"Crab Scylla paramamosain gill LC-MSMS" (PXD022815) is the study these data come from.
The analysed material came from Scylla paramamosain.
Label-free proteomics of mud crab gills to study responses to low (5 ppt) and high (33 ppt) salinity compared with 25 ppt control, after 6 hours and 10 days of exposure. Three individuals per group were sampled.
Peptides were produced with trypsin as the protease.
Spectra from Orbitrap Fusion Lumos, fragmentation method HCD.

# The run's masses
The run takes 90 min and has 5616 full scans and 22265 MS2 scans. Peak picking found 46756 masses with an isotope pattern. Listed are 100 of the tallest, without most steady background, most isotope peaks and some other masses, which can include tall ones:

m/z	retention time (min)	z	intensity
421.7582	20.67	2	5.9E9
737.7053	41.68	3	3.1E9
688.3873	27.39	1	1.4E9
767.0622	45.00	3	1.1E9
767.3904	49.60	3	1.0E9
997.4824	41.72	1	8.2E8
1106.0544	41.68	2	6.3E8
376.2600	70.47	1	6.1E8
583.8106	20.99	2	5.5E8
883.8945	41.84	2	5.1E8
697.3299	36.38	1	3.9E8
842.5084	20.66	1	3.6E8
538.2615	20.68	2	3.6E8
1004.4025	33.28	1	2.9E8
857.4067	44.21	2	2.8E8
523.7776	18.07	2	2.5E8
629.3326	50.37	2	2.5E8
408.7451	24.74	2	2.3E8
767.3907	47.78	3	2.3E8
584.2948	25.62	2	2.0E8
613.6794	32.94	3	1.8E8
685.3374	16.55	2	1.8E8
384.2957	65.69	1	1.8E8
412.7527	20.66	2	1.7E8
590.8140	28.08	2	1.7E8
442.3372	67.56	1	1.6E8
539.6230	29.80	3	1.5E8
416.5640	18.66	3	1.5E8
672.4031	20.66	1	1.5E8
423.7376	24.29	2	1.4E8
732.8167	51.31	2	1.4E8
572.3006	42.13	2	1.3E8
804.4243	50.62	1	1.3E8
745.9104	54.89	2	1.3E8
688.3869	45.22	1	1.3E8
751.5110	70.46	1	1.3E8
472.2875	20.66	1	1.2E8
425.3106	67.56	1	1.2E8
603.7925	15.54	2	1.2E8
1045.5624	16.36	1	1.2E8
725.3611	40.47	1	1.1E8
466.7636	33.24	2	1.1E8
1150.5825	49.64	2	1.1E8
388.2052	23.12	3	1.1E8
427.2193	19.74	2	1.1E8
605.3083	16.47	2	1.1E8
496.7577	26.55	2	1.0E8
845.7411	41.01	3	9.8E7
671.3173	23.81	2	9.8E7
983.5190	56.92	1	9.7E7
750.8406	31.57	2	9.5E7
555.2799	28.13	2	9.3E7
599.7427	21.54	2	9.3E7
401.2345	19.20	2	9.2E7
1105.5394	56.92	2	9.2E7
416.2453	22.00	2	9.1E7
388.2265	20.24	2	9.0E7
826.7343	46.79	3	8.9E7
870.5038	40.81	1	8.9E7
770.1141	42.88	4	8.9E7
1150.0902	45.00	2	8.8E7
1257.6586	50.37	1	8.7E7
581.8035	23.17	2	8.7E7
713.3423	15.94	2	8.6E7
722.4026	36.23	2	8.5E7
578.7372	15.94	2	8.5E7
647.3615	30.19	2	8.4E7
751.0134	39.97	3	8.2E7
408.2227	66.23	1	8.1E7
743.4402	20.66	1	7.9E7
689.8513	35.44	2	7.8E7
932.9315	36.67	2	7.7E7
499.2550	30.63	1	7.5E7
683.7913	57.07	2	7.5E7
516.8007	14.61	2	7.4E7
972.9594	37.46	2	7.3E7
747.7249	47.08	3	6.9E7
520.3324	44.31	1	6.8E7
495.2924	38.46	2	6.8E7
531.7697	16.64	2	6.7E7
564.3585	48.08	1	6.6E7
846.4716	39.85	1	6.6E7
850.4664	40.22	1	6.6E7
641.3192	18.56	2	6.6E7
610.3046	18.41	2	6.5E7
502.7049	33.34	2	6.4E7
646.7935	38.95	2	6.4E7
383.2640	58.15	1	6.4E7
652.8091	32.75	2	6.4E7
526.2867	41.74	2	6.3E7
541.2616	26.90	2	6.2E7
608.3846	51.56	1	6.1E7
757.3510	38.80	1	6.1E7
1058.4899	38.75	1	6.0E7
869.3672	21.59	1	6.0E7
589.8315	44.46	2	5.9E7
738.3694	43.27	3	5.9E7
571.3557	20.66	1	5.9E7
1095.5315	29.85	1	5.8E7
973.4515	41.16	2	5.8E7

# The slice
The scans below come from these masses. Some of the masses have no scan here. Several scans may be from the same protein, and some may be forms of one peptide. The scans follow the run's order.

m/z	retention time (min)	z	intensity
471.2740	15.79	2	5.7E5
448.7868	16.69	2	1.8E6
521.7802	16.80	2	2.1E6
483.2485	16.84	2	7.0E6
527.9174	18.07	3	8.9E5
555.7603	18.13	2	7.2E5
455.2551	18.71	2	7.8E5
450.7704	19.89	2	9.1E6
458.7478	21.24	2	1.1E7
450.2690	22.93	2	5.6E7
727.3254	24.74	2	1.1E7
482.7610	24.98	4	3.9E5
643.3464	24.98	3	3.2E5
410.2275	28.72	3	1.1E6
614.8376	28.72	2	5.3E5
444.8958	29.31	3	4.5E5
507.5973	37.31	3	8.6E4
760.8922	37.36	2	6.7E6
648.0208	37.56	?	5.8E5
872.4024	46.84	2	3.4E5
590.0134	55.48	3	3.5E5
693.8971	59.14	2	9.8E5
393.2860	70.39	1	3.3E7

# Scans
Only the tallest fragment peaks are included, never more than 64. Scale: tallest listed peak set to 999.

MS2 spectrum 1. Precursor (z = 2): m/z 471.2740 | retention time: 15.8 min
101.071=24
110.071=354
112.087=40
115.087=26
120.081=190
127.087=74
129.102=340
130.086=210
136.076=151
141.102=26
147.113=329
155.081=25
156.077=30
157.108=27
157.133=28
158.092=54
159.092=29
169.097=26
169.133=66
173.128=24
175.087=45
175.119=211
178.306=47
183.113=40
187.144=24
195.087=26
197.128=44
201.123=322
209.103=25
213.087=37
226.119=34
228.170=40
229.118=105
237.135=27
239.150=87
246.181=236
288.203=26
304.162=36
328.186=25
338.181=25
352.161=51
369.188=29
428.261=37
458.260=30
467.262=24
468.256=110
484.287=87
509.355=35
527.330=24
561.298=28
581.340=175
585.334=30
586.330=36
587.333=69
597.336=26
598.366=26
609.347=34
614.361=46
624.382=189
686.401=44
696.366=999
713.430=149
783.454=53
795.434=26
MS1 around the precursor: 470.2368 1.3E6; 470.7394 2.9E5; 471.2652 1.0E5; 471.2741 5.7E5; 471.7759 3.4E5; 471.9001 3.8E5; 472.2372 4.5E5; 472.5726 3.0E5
Suggested sequence: DLVRPDVK, probability 99%
Peak labels:
Imm-R-NH3	112.087
y(1)-H2O	129.102
y(1)-NH3	130.086
y(1)	147.113
a(2)	201.123
internal PD	213.087
y(2)-H2O	228.170
b(2)	229.118
y(2)	246.181
b(3)	328.186
internal RPD	369.188
y(4)	458.260
b(4)-NH3	467.262
internal VRPD	468.256
b(4)	484.287
b(5)	581.340
y(5)-NH3	597.336
y(5)	614.361
b(6)	696.366
y(6)	713.430
b(7)	795.434

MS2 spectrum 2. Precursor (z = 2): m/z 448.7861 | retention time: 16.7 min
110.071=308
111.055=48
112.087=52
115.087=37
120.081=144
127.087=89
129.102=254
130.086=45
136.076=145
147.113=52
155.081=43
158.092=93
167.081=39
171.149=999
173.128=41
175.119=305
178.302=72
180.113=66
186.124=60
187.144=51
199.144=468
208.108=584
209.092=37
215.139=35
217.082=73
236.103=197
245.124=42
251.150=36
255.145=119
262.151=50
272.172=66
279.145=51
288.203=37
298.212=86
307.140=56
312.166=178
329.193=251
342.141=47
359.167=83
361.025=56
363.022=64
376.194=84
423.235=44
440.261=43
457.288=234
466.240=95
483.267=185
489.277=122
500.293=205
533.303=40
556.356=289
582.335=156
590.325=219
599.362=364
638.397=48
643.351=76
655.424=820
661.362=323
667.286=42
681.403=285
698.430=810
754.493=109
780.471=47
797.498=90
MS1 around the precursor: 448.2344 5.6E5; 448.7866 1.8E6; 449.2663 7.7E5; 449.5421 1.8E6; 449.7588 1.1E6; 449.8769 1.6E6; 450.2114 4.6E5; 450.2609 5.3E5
Suggested sequence: VVVVK(+43.01)GPR, probability 90%
Peak labels:
Imm-R-NH3	112.087
internal GP-CO	127.087
internal GP	155.081
y(1)-NH3	158.092
a(2)	171.149
y(1)	175.119
b(2)	199.144
y(2)-NH3	255.145
y(2)	272.172
b(3)	298.212
y(3)-NH3	312.166
y(3)	329.193
y(4)-NH3	483.267
y(4)	500.293
y(5)-NH3	582.335
y(5)	599.362
y(6)-NH3	681.403
y(6)	698.430
y(7)-NH3	780.471
y(7)	797.498

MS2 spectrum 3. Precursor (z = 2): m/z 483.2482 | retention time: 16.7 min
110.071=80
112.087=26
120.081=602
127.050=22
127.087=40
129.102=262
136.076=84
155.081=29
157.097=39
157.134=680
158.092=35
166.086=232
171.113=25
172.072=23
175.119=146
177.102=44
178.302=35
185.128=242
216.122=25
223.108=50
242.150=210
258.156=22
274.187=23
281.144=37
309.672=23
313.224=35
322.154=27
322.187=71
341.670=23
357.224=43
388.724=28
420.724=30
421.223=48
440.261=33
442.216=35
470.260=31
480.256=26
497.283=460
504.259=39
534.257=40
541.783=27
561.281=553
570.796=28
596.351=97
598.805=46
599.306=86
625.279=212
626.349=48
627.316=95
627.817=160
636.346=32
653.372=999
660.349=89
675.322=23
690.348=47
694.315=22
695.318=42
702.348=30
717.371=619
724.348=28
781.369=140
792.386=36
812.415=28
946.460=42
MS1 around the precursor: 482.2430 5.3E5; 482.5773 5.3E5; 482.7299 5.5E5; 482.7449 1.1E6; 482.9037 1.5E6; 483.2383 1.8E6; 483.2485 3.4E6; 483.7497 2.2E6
Suggested sequence: ALGVGM(+15.99)VM(+15.99)R, probability 99%
Peak labels:
Imm-R-NH3	112.087
a(2)	157.134
y(1)-NH3	158.092
y(1)	175.119
b(2)	185.128
b(3)	242.150
y(2)-CH4SO	258.156
y(2)	322.154
y(3)-CH4SO	357.224
y(3)	421.223
y(4)-CH4SO	504.259
y(5)-CH4SO	561.281
y(5)	625.279
y(6)-CH4SO	660.349
y(7)-CH4SO	717.371
y(6)	724.348
y(7)	781.369

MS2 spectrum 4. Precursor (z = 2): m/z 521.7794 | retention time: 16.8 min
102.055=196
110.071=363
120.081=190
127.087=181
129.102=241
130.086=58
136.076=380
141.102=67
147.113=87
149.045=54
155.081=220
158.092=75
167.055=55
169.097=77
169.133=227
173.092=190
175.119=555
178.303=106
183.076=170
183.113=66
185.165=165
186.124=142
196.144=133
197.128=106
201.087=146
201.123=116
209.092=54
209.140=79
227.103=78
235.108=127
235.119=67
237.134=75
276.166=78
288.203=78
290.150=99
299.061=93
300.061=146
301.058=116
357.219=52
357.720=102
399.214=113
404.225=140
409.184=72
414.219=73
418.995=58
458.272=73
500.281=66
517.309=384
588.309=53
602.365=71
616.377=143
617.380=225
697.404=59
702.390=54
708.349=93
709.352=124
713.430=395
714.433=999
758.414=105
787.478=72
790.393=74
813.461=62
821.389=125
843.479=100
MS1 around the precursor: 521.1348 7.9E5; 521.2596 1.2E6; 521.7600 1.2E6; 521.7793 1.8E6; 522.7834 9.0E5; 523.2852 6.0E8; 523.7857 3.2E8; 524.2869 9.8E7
Suggested sequence: EAEPVLQTR, probability 99%
Peak labels:
a(1)	102.055
y(1)-NH3	158.092
a(2)	173.092
y(1)	175.119
b(2)-H2O	183.076
b(2)	201.087
y(2)	276.166
y(6)^2+	357.219
y(3)	404.225
y(4)-NH3	500.281
y(4)	517.309
y(5)	616.377
y(6)	713.430

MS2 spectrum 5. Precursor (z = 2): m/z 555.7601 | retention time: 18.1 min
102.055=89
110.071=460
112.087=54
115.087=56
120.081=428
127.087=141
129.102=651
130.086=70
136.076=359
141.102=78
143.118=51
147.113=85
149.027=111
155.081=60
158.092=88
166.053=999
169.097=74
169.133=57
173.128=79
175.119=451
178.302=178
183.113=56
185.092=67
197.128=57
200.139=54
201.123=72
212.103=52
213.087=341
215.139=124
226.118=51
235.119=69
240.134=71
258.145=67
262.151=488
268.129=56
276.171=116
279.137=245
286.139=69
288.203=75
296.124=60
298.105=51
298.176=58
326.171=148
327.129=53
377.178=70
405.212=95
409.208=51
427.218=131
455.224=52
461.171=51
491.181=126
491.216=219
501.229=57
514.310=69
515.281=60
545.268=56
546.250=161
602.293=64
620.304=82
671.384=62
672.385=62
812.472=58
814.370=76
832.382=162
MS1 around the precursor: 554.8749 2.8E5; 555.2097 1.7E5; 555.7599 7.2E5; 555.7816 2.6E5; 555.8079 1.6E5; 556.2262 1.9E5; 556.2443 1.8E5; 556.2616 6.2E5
Suggested sequence: FKENTPDIM(+15.99), probability 99%
Peak labels:
Imm-E	102.055
Imm-F	120.081
y(1)	166.053
y(2)-CH4SO	215.139
b(2)	276.171
y(2)	279.137
internal PDI	326.171
b(3)	405.212
y(4)-CH4SO	427.218
y(4)	491.216
b(5)-H2O	602.293
b(5)	620.304
b(7)-H2O	814.370
b(7)	832.382

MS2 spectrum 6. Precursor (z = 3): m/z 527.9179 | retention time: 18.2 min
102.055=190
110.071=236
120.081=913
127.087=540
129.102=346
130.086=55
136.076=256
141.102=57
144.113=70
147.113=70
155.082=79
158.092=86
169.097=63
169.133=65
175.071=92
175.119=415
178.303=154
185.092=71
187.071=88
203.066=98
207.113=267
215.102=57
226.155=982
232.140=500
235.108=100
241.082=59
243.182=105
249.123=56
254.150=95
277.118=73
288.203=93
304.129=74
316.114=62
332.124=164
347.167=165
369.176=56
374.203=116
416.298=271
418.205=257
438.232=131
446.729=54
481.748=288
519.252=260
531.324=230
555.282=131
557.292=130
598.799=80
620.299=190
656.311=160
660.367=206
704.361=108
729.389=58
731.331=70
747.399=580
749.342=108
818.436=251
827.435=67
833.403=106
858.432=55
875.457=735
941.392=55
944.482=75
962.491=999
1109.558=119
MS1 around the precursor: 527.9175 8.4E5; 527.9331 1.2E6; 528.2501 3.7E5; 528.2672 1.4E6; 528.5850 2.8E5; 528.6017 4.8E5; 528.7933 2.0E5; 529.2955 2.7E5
Suggested sequence: KLGEEFEETTADGR, probability 99%
Peak labels:
Imm-E	102.055
Imm-F	120.081
b(3)-H2O^2+	141.102
y(1)-NH3	158.092
y(1)	175.119
y(2)	232.140
internal GEE	316.114
y(3)	347.167
y(4)	418.205
y(5)	519.252
b(5)	557.292
y(6)	620.299
b(6)	704.361
y(7)-H2O	731.331
y(7)	749.342
b(7)	833.403

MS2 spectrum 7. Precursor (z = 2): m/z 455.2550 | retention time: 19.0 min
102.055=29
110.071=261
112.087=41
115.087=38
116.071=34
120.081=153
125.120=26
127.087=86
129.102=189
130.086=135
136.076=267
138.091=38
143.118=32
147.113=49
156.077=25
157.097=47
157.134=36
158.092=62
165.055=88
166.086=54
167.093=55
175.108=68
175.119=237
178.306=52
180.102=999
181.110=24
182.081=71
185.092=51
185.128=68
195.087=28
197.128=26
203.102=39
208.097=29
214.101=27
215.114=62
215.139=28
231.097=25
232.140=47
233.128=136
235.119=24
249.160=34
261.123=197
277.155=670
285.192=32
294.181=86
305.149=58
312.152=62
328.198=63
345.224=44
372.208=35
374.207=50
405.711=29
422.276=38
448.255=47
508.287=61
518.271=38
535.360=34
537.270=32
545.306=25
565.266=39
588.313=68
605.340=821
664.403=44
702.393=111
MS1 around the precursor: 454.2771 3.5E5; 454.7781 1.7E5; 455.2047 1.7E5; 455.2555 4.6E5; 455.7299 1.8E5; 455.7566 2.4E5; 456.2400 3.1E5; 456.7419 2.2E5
Suggested sequence: unidentified

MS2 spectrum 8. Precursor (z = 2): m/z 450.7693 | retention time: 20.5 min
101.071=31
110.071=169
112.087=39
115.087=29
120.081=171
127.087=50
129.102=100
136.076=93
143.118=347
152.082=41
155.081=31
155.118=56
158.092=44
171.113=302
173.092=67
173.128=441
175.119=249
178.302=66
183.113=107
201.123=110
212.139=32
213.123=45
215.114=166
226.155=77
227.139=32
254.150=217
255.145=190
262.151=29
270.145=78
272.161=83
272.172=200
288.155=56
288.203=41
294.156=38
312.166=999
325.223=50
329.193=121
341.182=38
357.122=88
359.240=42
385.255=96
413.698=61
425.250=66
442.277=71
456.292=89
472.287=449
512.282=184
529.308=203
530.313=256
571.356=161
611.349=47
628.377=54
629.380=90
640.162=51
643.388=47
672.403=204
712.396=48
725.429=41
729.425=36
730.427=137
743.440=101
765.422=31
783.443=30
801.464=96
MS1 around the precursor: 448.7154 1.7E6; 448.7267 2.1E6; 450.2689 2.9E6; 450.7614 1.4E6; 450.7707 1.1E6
Suggested sequence: NISISLPR selected as M+1, probability 90%
Peak labels:
Imm-R-NH3	112.087
y(1)-NH3	158.092
y(1)	175.119
y(2)-NH3	255.145
internal SIS-H2O	270.145
y(2)	272.172
internal SIS	288.155
y(3)	385.255
y(4)	472.287
y(6)	672.403

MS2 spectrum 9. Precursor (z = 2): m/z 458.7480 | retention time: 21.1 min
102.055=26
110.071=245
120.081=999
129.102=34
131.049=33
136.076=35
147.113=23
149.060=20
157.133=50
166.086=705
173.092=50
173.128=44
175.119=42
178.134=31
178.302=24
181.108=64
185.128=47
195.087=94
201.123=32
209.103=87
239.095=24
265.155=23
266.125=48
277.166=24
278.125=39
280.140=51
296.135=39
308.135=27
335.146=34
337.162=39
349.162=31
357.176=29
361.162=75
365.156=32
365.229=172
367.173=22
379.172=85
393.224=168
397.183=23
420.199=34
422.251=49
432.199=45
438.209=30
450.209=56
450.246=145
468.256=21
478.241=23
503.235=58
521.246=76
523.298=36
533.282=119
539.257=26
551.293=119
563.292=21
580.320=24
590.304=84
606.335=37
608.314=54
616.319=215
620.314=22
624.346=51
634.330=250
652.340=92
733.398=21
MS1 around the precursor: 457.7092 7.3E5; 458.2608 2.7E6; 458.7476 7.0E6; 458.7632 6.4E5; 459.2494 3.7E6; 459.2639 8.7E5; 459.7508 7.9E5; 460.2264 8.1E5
Suggested sequence: LAAHGTTVF, probability 99%
Peak labels:
Imm-H	110.071
Imm-F	120.081
a(2)	157.133
y(1)	166.086
internal TV-CO	173.128
internal AH-CO	181.108
b(2)	185.128
internal HG	195.087
internal TV	201.123
internal AH	209.103
y(2)	265.155
internal AHG	266.125
internal HGT-H2O	278.125
internal AAH	280.140
internal HGT	296.135
internal AAHG	337.162
a(4)	365.229
internal AHGT	367.173
b(4)	393.224
internal HGTT	397.183
a(5)	422.251
b(5)	450.246
a(6)	523.298
b(6)-H2O	533.282
b(6)	551.293
a(7)	624.346
b(7)-H2O	634.330
b(7)	652.340
b(8)-H2O	733.398

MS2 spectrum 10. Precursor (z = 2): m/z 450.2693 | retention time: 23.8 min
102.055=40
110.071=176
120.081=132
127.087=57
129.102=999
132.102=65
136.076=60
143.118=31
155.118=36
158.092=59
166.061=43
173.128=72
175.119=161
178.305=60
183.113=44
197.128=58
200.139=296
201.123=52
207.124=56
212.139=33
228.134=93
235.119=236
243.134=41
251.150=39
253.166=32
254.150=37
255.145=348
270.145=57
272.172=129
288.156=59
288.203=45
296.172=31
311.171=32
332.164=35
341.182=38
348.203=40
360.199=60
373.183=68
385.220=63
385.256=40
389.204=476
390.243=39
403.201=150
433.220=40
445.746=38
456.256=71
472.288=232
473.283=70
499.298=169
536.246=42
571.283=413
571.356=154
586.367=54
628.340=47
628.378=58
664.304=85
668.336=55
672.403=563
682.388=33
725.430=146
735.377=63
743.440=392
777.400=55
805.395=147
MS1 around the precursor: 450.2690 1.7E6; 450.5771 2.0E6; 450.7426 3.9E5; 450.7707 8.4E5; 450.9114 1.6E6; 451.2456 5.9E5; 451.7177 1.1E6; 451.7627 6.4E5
Suggested sequence: NISISLPR, probability 80%
Peak labels:
y(1)-NH3	158.092
y(1)	175.119
a(2)	200.139
b(2)	228.134
y(2)-NH3	255.145
internal SIS-H2O	270.145
y(2)	272.172
internal SIS	288.156
y(3)	385.256
y(4)	472.288
y(6)	672.403

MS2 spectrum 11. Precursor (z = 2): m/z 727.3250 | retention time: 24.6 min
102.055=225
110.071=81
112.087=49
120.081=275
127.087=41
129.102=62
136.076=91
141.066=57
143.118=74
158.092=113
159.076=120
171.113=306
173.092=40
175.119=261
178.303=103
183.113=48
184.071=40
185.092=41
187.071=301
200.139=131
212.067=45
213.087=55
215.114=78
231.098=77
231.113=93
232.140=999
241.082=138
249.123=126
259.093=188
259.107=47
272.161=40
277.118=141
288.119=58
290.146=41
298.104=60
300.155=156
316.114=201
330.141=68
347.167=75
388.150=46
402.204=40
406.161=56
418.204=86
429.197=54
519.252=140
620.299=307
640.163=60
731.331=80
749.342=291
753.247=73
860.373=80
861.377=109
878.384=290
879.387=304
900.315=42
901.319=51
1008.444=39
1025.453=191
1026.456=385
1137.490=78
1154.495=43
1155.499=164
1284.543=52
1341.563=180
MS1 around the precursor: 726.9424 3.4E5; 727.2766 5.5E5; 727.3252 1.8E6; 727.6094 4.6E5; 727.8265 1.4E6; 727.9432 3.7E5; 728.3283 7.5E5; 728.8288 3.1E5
Against scan 6, this peptide measures about 128.10 Da lighter. Shared peaks include scan 6's y(1), y(2), y(3), y(4), y(5), y(6) and y(7). Moved by the same mass: that scan's b(5) to 429.197 (b(4) here).
Suggested sequence: LGEEFEETTADGR, probability 99%
Peak labels:
Imm-E	102.055
Imm-R-NH3	112.087
Imm-F	120.081
a(2)	143.118
y(1)-NH3	158.092
internal GE-CO	159.076
b(2)	171.113
internal TA	173.092
y(1)	175.119
internal GE	187.071
internal ET-H2O	213.087
y(2)-NH3	215.114
internal ET	231.098
y(2)	232.140
internal EE-H2O	241.082
internal EF-CO	249.123
internal EE	259.093
internal EF-H2O	259.107
a(3)	272.161
internal EF	277.118
internal TAD	288.119
internal GEE-H2O	298.104
b(3)	300.155
internal GEE	316.114
y(3)-NH3	330.141
y(3)	347.167
internal EEF-H2O	388.150
internal EEF	406.161
y(4)	418.204
b(4)	429.197
y(5)	519.252
y(6)	620.299
y(7)-H2O	731.331
y(7)	749.342
y(8)-H2O	860.373
y(8)	878.384
y(8) isotope	879.387
y(9)	1025.453
y(10)	1154.495

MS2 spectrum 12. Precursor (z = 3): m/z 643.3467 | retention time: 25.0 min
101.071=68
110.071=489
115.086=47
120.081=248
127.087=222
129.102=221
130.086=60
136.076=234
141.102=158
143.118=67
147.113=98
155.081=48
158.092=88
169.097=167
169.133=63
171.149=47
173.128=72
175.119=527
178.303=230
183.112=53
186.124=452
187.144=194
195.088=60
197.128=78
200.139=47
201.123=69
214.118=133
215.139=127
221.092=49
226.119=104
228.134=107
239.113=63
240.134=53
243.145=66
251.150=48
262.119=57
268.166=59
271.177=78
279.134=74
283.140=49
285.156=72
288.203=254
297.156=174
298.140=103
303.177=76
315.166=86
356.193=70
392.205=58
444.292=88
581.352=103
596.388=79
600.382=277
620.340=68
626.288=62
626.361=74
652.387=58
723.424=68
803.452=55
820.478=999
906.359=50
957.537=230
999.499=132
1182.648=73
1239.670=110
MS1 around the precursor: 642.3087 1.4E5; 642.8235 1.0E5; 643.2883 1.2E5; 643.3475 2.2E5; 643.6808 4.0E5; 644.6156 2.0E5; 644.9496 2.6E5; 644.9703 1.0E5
Suggested sequence: NVTINFGPQHPAAHGVLR, probability 99%
Peak labels:
Imm-Q	101.071
Imm-H	110.071
Imm-F	120.081
internal GP-CO	127.087
internal PA-CO	141.102
internal GP	155.081
y(1)-NH3	158.092
internal PA	169.097
internal VT-CO	173.128
y(1)	175.119
internal VT-H2O	183.112
a(2)	186.124
internal TI-CO	187.144
internal HG	195.088
internal TI-H2O	197.128
internal IN-CO	200.139
internal VT	201.123
b(2)	214.118
internal TI	215.139
internal PQ	226.119
internal IN	228.134
internal PAA	240.134
internal NF	262.119
y(2)-NH3	271.177
internal GPQ	283.140
y(2)	288.203
b(3)-H2O	297.156
b(3)-NH3	298.140
b(3)	315.166
y(4)	444.292
y(5)	581.352
y(12)^2+	620.340
y(6)	652.387
y(7)	723.424
y(8)-NH3	803.452
y(8)	820.478
y(9)	957.537
y(11)	1182.648
y(12)	1239.670

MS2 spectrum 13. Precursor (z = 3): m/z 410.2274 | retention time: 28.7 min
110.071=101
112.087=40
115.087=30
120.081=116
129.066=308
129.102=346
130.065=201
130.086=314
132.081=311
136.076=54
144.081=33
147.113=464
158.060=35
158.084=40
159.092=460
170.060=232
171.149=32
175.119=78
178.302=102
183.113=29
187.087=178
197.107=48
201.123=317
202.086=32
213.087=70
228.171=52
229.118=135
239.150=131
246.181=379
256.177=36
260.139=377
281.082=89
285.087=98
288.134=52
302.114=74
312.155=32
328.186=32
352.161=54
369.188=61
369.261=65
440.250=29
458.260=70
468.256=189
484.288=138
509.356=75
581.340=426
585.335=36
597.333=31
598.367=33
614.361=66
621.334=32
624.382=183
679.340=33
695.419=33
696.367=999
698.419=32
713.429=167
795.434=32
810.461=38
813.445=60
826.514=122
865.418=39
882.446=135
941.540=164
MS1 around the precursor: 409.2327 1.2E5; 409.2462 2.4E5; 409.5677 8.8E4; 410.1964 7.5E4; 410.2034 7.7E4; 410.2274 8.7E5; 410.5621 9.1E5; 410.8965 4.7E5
Relative to scan 1, this peptide measures about 287.13 Da heavier. Shared peaks include scan 1's y(1), y(2), y(4), y(5) and y(6).
Suggested sequence: TWDLVRPDVK, probability 99%
Peak labels:
Imm-R-NH3	112.087
y(1)-H2O	129.102
y(1)-NH3	130.086
y(1)	147.113
Imm-W	159.092
y(2)-H2O	228.171
y(2)	246.181
a(2)	260.139
b(2)	288.134
internal PDV	312.155
internal DLV	328.186
internal RPD	369.188
internal LVR	369.261
y(4)-H2O	440.250
y(4)	458.260
internal VRPD	468.256
internal DLVR	484.288
y(5)-NH3	597.333
y(5)	614.361
y(6)-H2O	695.419
y(6)	713.429
y(7)	826.514
y(8)	941.540

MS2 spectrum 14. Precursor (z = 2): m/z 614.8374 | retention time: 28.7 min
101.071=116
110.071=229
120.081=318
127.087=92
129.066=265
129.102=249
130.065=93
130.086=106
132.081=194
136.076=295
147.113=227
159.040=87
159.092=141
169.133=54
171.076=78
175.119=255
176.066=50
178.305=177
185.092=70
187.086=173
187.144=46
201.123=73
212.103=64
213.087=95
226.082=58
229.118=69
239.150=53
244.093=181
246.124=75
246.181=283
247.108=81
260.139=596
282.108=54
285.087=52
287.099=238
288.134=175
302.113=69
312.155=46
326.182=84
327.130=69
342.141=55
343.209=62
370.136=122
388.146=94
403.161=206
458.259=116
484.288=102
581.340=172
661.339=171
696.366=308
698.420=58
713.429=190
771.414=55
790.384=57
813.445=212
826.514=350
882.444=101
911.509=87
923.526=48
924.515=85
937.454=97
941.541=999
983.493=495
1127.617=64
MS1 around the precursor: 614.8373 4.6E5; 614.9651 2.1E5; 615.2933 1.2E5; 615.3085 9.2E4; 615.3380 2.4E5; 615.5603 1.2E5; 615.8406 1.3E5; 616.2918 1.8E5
The same neutral mass as scan 13, at another charge and at about the same time. Shared peaks include that scan's b(2), y(1), y(2), y(4), y(6), y(7) and y(8).
Suggested sequence: TWDLVRPDVK, probability 99%
Peak labels:
y(1)-H2O	129.102
y(1)-NH3	130.086
y(1)	147.113
Imm-W	159.092
internal PD-CO	185.092
internal DL-CO	201.123
internal PD	213.087
internal DL	229.118
y(2)	246.181
a(2)	260.139
b(2)	288.134
internal WD	302.113
internal PDV	312.155
b(3)	403.161
y(4)	458.259
internal DLVR	484.288
y(6)	713.429
b(6)	771.414
y(7)	826.514
y(8)-H2O	923.526
y(8)-NH3	924.515
y(8)	941.541
b(8)	983.493
y(9)	1127.617

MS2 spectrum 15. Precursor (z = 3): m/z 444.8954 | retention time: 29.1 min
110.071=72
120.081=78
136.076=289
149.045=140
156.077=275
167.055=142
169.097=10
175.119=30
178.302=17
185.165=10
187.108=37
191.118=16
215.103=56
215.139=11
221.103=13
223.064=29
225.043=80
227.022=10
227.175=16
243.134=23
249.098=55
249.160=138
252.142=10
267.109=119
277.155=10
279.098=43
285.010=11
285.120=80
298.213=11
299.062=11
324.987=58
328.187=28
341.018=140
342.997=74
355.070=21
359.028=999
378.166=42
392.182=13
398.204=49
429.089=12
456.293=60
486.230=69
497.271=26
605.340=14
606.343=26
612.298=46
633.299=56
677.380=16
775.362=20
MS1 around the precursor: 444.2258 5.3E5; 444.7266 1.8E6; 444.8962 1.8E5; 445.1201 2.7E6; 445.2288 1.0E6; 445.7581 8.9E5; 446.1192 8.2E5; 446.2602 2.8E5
Suggested sequence: DRVDFPM(+15.99)PAIR, probability 65%
Peak labels:
Imm-F	120.081
y(1)	175.119
y(4)	456.293
b(4)	486.230
b(5)	633.299

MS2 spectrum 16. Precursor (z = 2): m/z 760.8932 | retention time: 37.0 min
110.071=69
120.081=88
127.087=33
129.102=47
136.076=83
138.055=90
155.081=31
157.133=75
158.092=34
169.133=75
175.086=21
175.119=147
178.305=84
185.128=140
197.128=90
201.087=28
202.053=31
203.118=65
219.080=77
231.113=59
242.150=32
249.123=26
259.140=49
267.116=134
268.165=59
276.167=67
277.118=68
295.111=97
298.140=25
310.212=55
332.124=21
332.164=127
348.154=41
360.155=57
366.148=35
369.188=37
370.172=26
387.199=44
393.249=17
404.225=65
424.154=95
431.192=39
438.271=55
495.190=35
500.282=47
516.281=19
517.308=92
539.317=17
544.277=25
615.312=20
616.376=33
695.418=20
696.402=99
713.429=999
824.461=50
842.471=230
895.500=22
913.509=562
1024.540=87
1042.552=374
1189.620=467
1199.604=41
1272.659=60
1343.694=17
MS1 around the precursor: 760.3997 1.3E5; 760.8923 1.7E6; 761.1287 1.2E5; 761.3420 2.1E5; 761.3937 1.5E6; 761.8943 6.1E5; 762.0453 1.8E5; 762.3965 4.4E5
Against scan 4, the neutral mass is about 478.23 Da heavier. Recurring here: that scan's y(1), y(2), y(3), y(4), y(5) and y(6).
Suggested sequence: LAM(+15.99)FEAEPVLQTR, probability 99%
Peak labels:
Imm-F	120.081
a(2)	157.133
y(1)-NH3	158.092
internal PV-CO	169.133
y(1)	175.119
b(2)	185.128
internal PV	197.128
internal EA	201.087
internal AM(+15.99)	219.080
internal LQ	242.150
internal FE-CO	249.123
y(2)-NH3	259.140
internal M(+15.99)F-CO	267.116
b(3)-CH4SO	268.165
y(2)	276.167
internal FE	277.118
internal M(+15.99)F	295.111
internal AEP	298.140
internal PVL	310.212
b(3)	332.164
internal FEA	348.154
internal AM(+15.99)F	366.148
y(3)-NH3	387.199
y(3)	404.225
internal M(+15.99)FE	424.154
internal PVLQ	438.271
internal AM(+15.99)FE	495.190
y(4)-NH3	500.282
y(4)	517.308
internal PVLQT	539.317
b(5)-CH4SO	544.277
b(6)-CH4SO	615.312
y(5)	616.376
y(6)-H2O	695.418
y(6)-NH3	696.402
y(6)	713.429
y(7)-H2O	824.461
y(7)	842.471
y(8)-H2O	895.500
y(8)	913.509
y(9)-H2O	1024.540
y(9)	1042.552
y(10)	1189.620
y(11)-CH4SO	1272.659
y(12)-CH4SO	1343.694

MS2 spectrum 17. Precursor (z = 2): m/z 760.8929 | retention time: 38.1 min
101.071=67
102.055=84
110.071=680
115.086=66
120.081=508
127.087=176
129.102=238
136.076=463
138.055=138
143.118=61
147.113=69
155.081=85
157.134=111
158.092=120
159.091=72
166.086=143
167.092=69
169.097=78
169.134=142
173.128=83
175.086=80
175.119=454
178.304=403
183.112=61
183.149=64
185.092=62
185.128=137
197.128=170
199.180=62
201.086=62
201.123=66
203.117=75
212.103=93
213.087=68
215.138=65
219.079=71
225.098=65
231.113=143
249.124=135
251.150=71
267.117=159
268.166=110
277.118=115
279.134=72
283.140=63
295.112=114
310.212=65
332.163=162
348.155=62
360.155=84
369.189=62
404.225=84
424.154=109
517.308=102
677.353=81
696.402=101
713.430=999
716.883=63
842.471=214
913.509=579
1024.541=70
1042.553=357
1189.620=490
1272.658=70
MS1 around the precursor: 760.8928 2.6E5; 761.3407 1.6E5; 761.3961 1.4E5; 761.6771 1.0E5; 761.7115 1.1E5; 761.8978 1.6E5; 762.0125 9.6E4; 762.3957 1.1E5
The same precursor as scan 16. The peaks in common include that scan's y(1), y(3), y(4), y(6), y(7), y(8), y(9) and y(10).
Suggested sequence: LAM(+15.99)FEAEPVLQTR, probability 99%
Peak labels:
Imm-Q	101.071
Imm-E	102.055
Imm-F	120.081
a(2)	157.134
y(1)-NH3	158.092
internal PV-CO	169.134
y(1)	175.119
b(2)	185.128
internal PV	197.128
internal EA	201.086
internal AM(+15.99)	219.079
internal FE-CO	249.124
internal M(+15.99)F-CO	267.117
b(3)-CH4SO	268.166
internal FE	277.118
internal M(+15.99)F	295.112
internal PVL	310.212
b(3)	332.163
internal FEA	348.155
y(3)	404.225
internal M(+15.99)FE	424.154
y(4)	517.308
y(6)-NH3	696.402
y(6)	713.430
y(7)	842.471
y(8)	913.509
y(9)-H2O	1024.541
y(9)	1042.553
y(10)	1189.620
y(11)-CH4SO	1272.658

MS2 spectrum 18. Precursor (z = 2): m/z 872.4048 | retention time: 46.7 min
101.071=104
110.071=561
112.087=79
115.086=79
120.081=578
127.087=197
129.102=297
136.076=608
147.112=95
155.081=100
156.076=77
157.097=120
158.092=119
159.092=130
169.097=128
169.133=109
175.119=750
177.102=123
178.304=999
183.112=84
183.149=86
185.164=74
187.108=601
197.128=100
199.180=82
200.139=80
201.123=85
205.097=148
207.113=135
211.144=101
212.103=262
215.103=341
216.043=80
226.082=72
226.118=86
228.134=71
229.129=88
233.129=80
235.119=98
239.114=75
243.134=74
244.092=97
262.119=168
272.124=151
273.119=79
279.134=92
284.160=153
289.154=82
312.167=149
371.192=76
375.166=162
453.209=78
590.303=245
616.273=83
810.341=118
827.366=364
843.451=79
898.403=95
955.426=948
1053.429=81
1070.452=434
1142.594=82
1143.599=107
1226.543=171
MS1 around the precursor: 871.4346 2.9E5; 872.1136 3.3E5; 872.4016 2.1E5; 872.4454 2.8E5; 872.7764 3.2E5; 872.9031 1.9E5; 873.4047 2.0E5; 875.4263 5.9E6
Suggested sequence: DVVGFGVN(+0.98)GAPNYYDR, probability 98%
Peak labels:
Imm-R-NH3	112.087
Imm-F	120.081
internal VG-CO	129.102
Imm-Y	136.076
internal VG	157.097
y(1)-NH3	158.092
internal AP	169.097
y(1)	175.119
internal GF-CO	177.102
a(2)	187.108
internal GF	205.097
internal PN	212.103
b(2)	215.103
internal GAP	226.118
internal N(+0.98)GA	244.092
internal GFG	262.119
internal GVN(+0.98)	272.124
y(2)-NH3	273.119
b(4)	371.192
internal PNY	375.166
y(3)	453.209
y(4)	616.273
y(6)-NH3	810.341
y(6)	827.366
y(7)	898.403
y(8)	955.426
y(9)-NH3	1053.429
y(9)	1070.452
y(11)	1226.543

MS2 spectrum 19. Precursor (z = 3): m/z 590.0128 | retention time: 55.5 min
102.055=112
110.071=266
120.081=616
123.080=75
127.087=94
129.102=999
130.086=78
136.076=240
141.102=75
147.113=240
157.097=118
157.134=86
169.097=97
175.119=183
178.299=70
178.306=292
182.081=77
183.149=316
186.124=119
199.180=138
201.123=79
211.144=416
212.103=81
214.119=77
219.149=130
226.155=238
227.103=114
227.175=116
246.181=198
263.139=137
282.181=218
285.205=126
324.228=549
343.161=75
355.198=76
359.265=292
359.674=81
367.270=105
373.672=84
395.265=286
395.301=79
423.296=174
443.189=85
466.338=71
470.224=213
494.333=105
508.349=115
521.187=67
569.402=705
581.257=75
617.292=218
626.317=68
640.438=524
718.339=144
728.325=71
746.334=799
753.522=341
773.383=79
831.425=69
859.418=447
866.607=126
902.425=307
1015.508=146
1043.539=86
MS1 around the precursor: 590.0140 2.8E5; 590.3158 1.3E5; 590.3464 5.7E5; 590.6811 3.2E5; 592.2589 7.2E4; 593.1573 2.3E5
Suggested sequence: GVPKEDFELLAPILVK, probability 99%
Peak labels:
Imm-E	102.055
Imm-F	120.081
a(2)	129.102
y(1)-NH3	130.086
internal AP-CO	141.102
y(1)	147.113
b(2)	157.097
internal AP	169.097
internal PI-CO	183.149
internal LL-CO	199.180
internal PI	211.144
a(3)	226.155
internal LL	227.175
y(2)	246.181
internal LAP	282.181
y(5)^2+	285.205
internal PIL	324.228
internal PKE	355.198
y(3)	359.265
internal LLAP	395.265
internal PILV	423.296
internal PKED	470.224
internal EDFE	521.187
y(5)	569.402
internal PKEDF	617.292
b(6)	626.317
y(6)	640.438
internal PKEDFE	746.334
y(7)	753.522
b(7)	773.383
y(8)	866.607
b(8)	902.425
b(9)	1015.508

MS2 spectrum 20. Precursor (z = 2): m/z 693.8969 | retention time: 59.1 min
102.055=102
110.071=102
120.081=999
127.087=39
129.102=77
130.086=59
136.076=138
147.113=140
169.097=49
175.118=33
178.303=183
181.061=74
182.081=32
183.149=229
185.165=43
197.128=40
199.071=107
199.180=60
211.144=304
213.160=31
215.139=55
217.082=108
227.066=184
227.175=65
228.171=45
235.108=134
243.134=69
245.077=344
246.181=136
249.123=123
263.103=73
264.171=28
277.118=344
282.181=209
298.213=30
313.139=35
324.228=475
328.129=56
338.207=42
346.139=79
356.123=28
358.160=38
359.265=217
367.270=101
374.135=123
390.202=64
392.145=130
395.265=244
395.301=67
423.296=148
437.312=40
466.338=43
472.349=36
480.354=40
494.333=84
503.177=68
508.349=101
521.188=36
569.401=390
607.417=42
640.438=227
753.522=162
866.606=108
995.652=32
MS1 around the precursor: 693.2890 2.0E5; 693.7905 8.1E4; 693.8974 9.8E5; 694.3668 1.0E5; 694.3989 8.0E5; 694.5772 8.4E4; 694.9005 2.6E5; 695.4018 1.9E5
Relative to scan 19, the neutral mass is about 381.24 Da lighter. The peaks in common include that scan's y(1), y(2), y(3), y(5), y(6), y(7) and y(8). Moved by the same mass: that scan's b(6) to 245.077 (b(2) here), b(7) to 392.145 (b(3) here), b(8) to 521.188 (b(4) here).
Suggested sequence: EDFELLAPILVK, probability 99%
Peak labels:
a(1)	102.055
Imm-F	120.081
y(1)-H2O	129.102
y(1)-NH3	130.086
y(1)	147.113
internal AP	169.097
internal PI-CO	183.149
internal LV-CO	185.165
internal LL-CO	199.180
internal PI	211.144
internal LV	213.160
internal EL-CO	215.139
a(2)	217.082
b(2)-H2O	227.066
internal LL	227.175
y(2)-H2O	228.171
internal DF-CO	235.108
internal EL	243.134
b(2)	245.077
y(2)	246.181
internal FE-CO	249.123
internal DF	263.103
internal FE	277.118
internal LAP	282.181
internal LLA	298.213
internal PIL	324.228
y(3)	359.265
b(3)-H2O	374.135
internal FEL	390.202
b(3)	392.145
internal LLAP	395.265
internal PILV	423.296
y(4)	472.349
b(4)-H2O	503.177
b(4)	521.188
y(5)	569.401
y(6)	640.438
y(7)	753.522
y(8)	866.606
y(9)	995.652

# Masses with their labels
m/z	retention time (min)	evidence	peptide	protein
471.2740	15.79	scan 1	DLVRPDVK	Globin domain-containing protein (A0AAW0U1K1)
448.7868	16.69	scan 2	VVVVK(+43.01)GPR	Large ribosomal subunit protein uL6 (A0AAW0THZ8)
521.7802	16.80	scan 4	EAEPVLQTR	Globin domain-containing protein (A0AAW0U1K1)
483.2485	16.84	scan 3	ALGVGM(+15.99)VM(+15.99)R	Fatty acid binding protein (I6UZA7)
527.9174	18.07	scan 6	KLGEEFEETTADGR	Fatty acid binding protein (I6UZA7)
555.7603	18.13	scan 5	FKENTPDIM(+15.99)	Cytochrome c oxidase subunit 4 (A0AAW0TNF3)
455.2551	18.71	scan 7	unassigned	-
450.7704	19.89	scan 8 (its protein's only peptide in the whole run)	NISISLPR selected as M+1	C2H2-type domain-containing protein (A0AAW0UPE1) (rests on one peptide)
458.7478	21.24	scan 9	LAAHGTTVF	Globin domain-containing protein (A0AAW0U1K1)
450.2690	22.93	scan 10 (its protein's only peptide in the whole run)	NISISLPR (uncertain)	C2H2-type domain-containing protein (A0AAW0UPE1), if the peptide is right (rests on one peptide)
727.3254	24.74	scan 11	LGEEFEETTADGR	Fatty acid binding protein (I6UZA7)
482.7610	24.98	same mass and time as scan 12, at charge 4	NVTINFGPQHPAAHGVLR	Complex I-49kD (A0AAW0T8G9)
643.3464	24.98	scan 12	NVTINFGPQHPAAHGVLR	Complex I-49kD (A0AAW0T8G9)
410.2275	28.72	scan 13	TWDLVRPDVK	Globin domain-containing protein (A0AAW0U1K1)
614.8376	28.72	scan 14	TWDLVRPDVK	Globin domain-containing protein (A0AAW0U1K1)
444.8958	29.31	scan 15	DRVDFPM(+15.99)PAIR (uncertain)	Cytochrome c oxidase subunit 4 (A0AAW0TNF3), if the peptide is right
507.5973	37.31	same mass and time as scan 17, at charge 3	LAM(+15.99)FEAEPVLQTR	Globin domain-containing protein (A0AAW0U1K1)
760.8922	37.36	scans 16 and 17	LAM(+15.99)FEAEPVLQTR	Globin domain-containing protein (A0AAW0U1K1)
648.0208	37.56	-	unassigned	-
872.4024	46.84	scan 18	DVVGFGVN(+0.98)GAPNYYDR	Cytochrome c oxidase subunit 4 (A0AAW0TNF3)
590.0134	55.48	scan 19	GVPKEDFELLAPILVK	Globin domain-containing protein (A0AAW0U1K1)
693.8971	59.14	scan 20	EDFELLAPILVK	Globin domain-containing protein (A0AAW0U1K1)
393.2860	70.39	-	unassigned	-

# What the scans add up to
- Scans 1, 4, 9, 13, 14, 16, 17, 19 and 20: 7 peptides of Globin domain-containing protein (O3P69_006934, A0AAW0U1K1). These scans cover residues 53-62, 70-82, 100-108 and 139-154 of its 189 residues.
- Scans 3, 6 and 11: 3 peptides of Fatty acid binding protein (I6UZA7). These scans cover residues 22-30 and 65-78 of its 136 residues.
- Scans 5 and 18: 2 peptides of Cytochrome c oxidase subunit 4 (O3P69_020224, A0AAW0TNF3). These scans cover residues 50-65 and 75-83 of its 191 residues. Scan 15 may belong here too.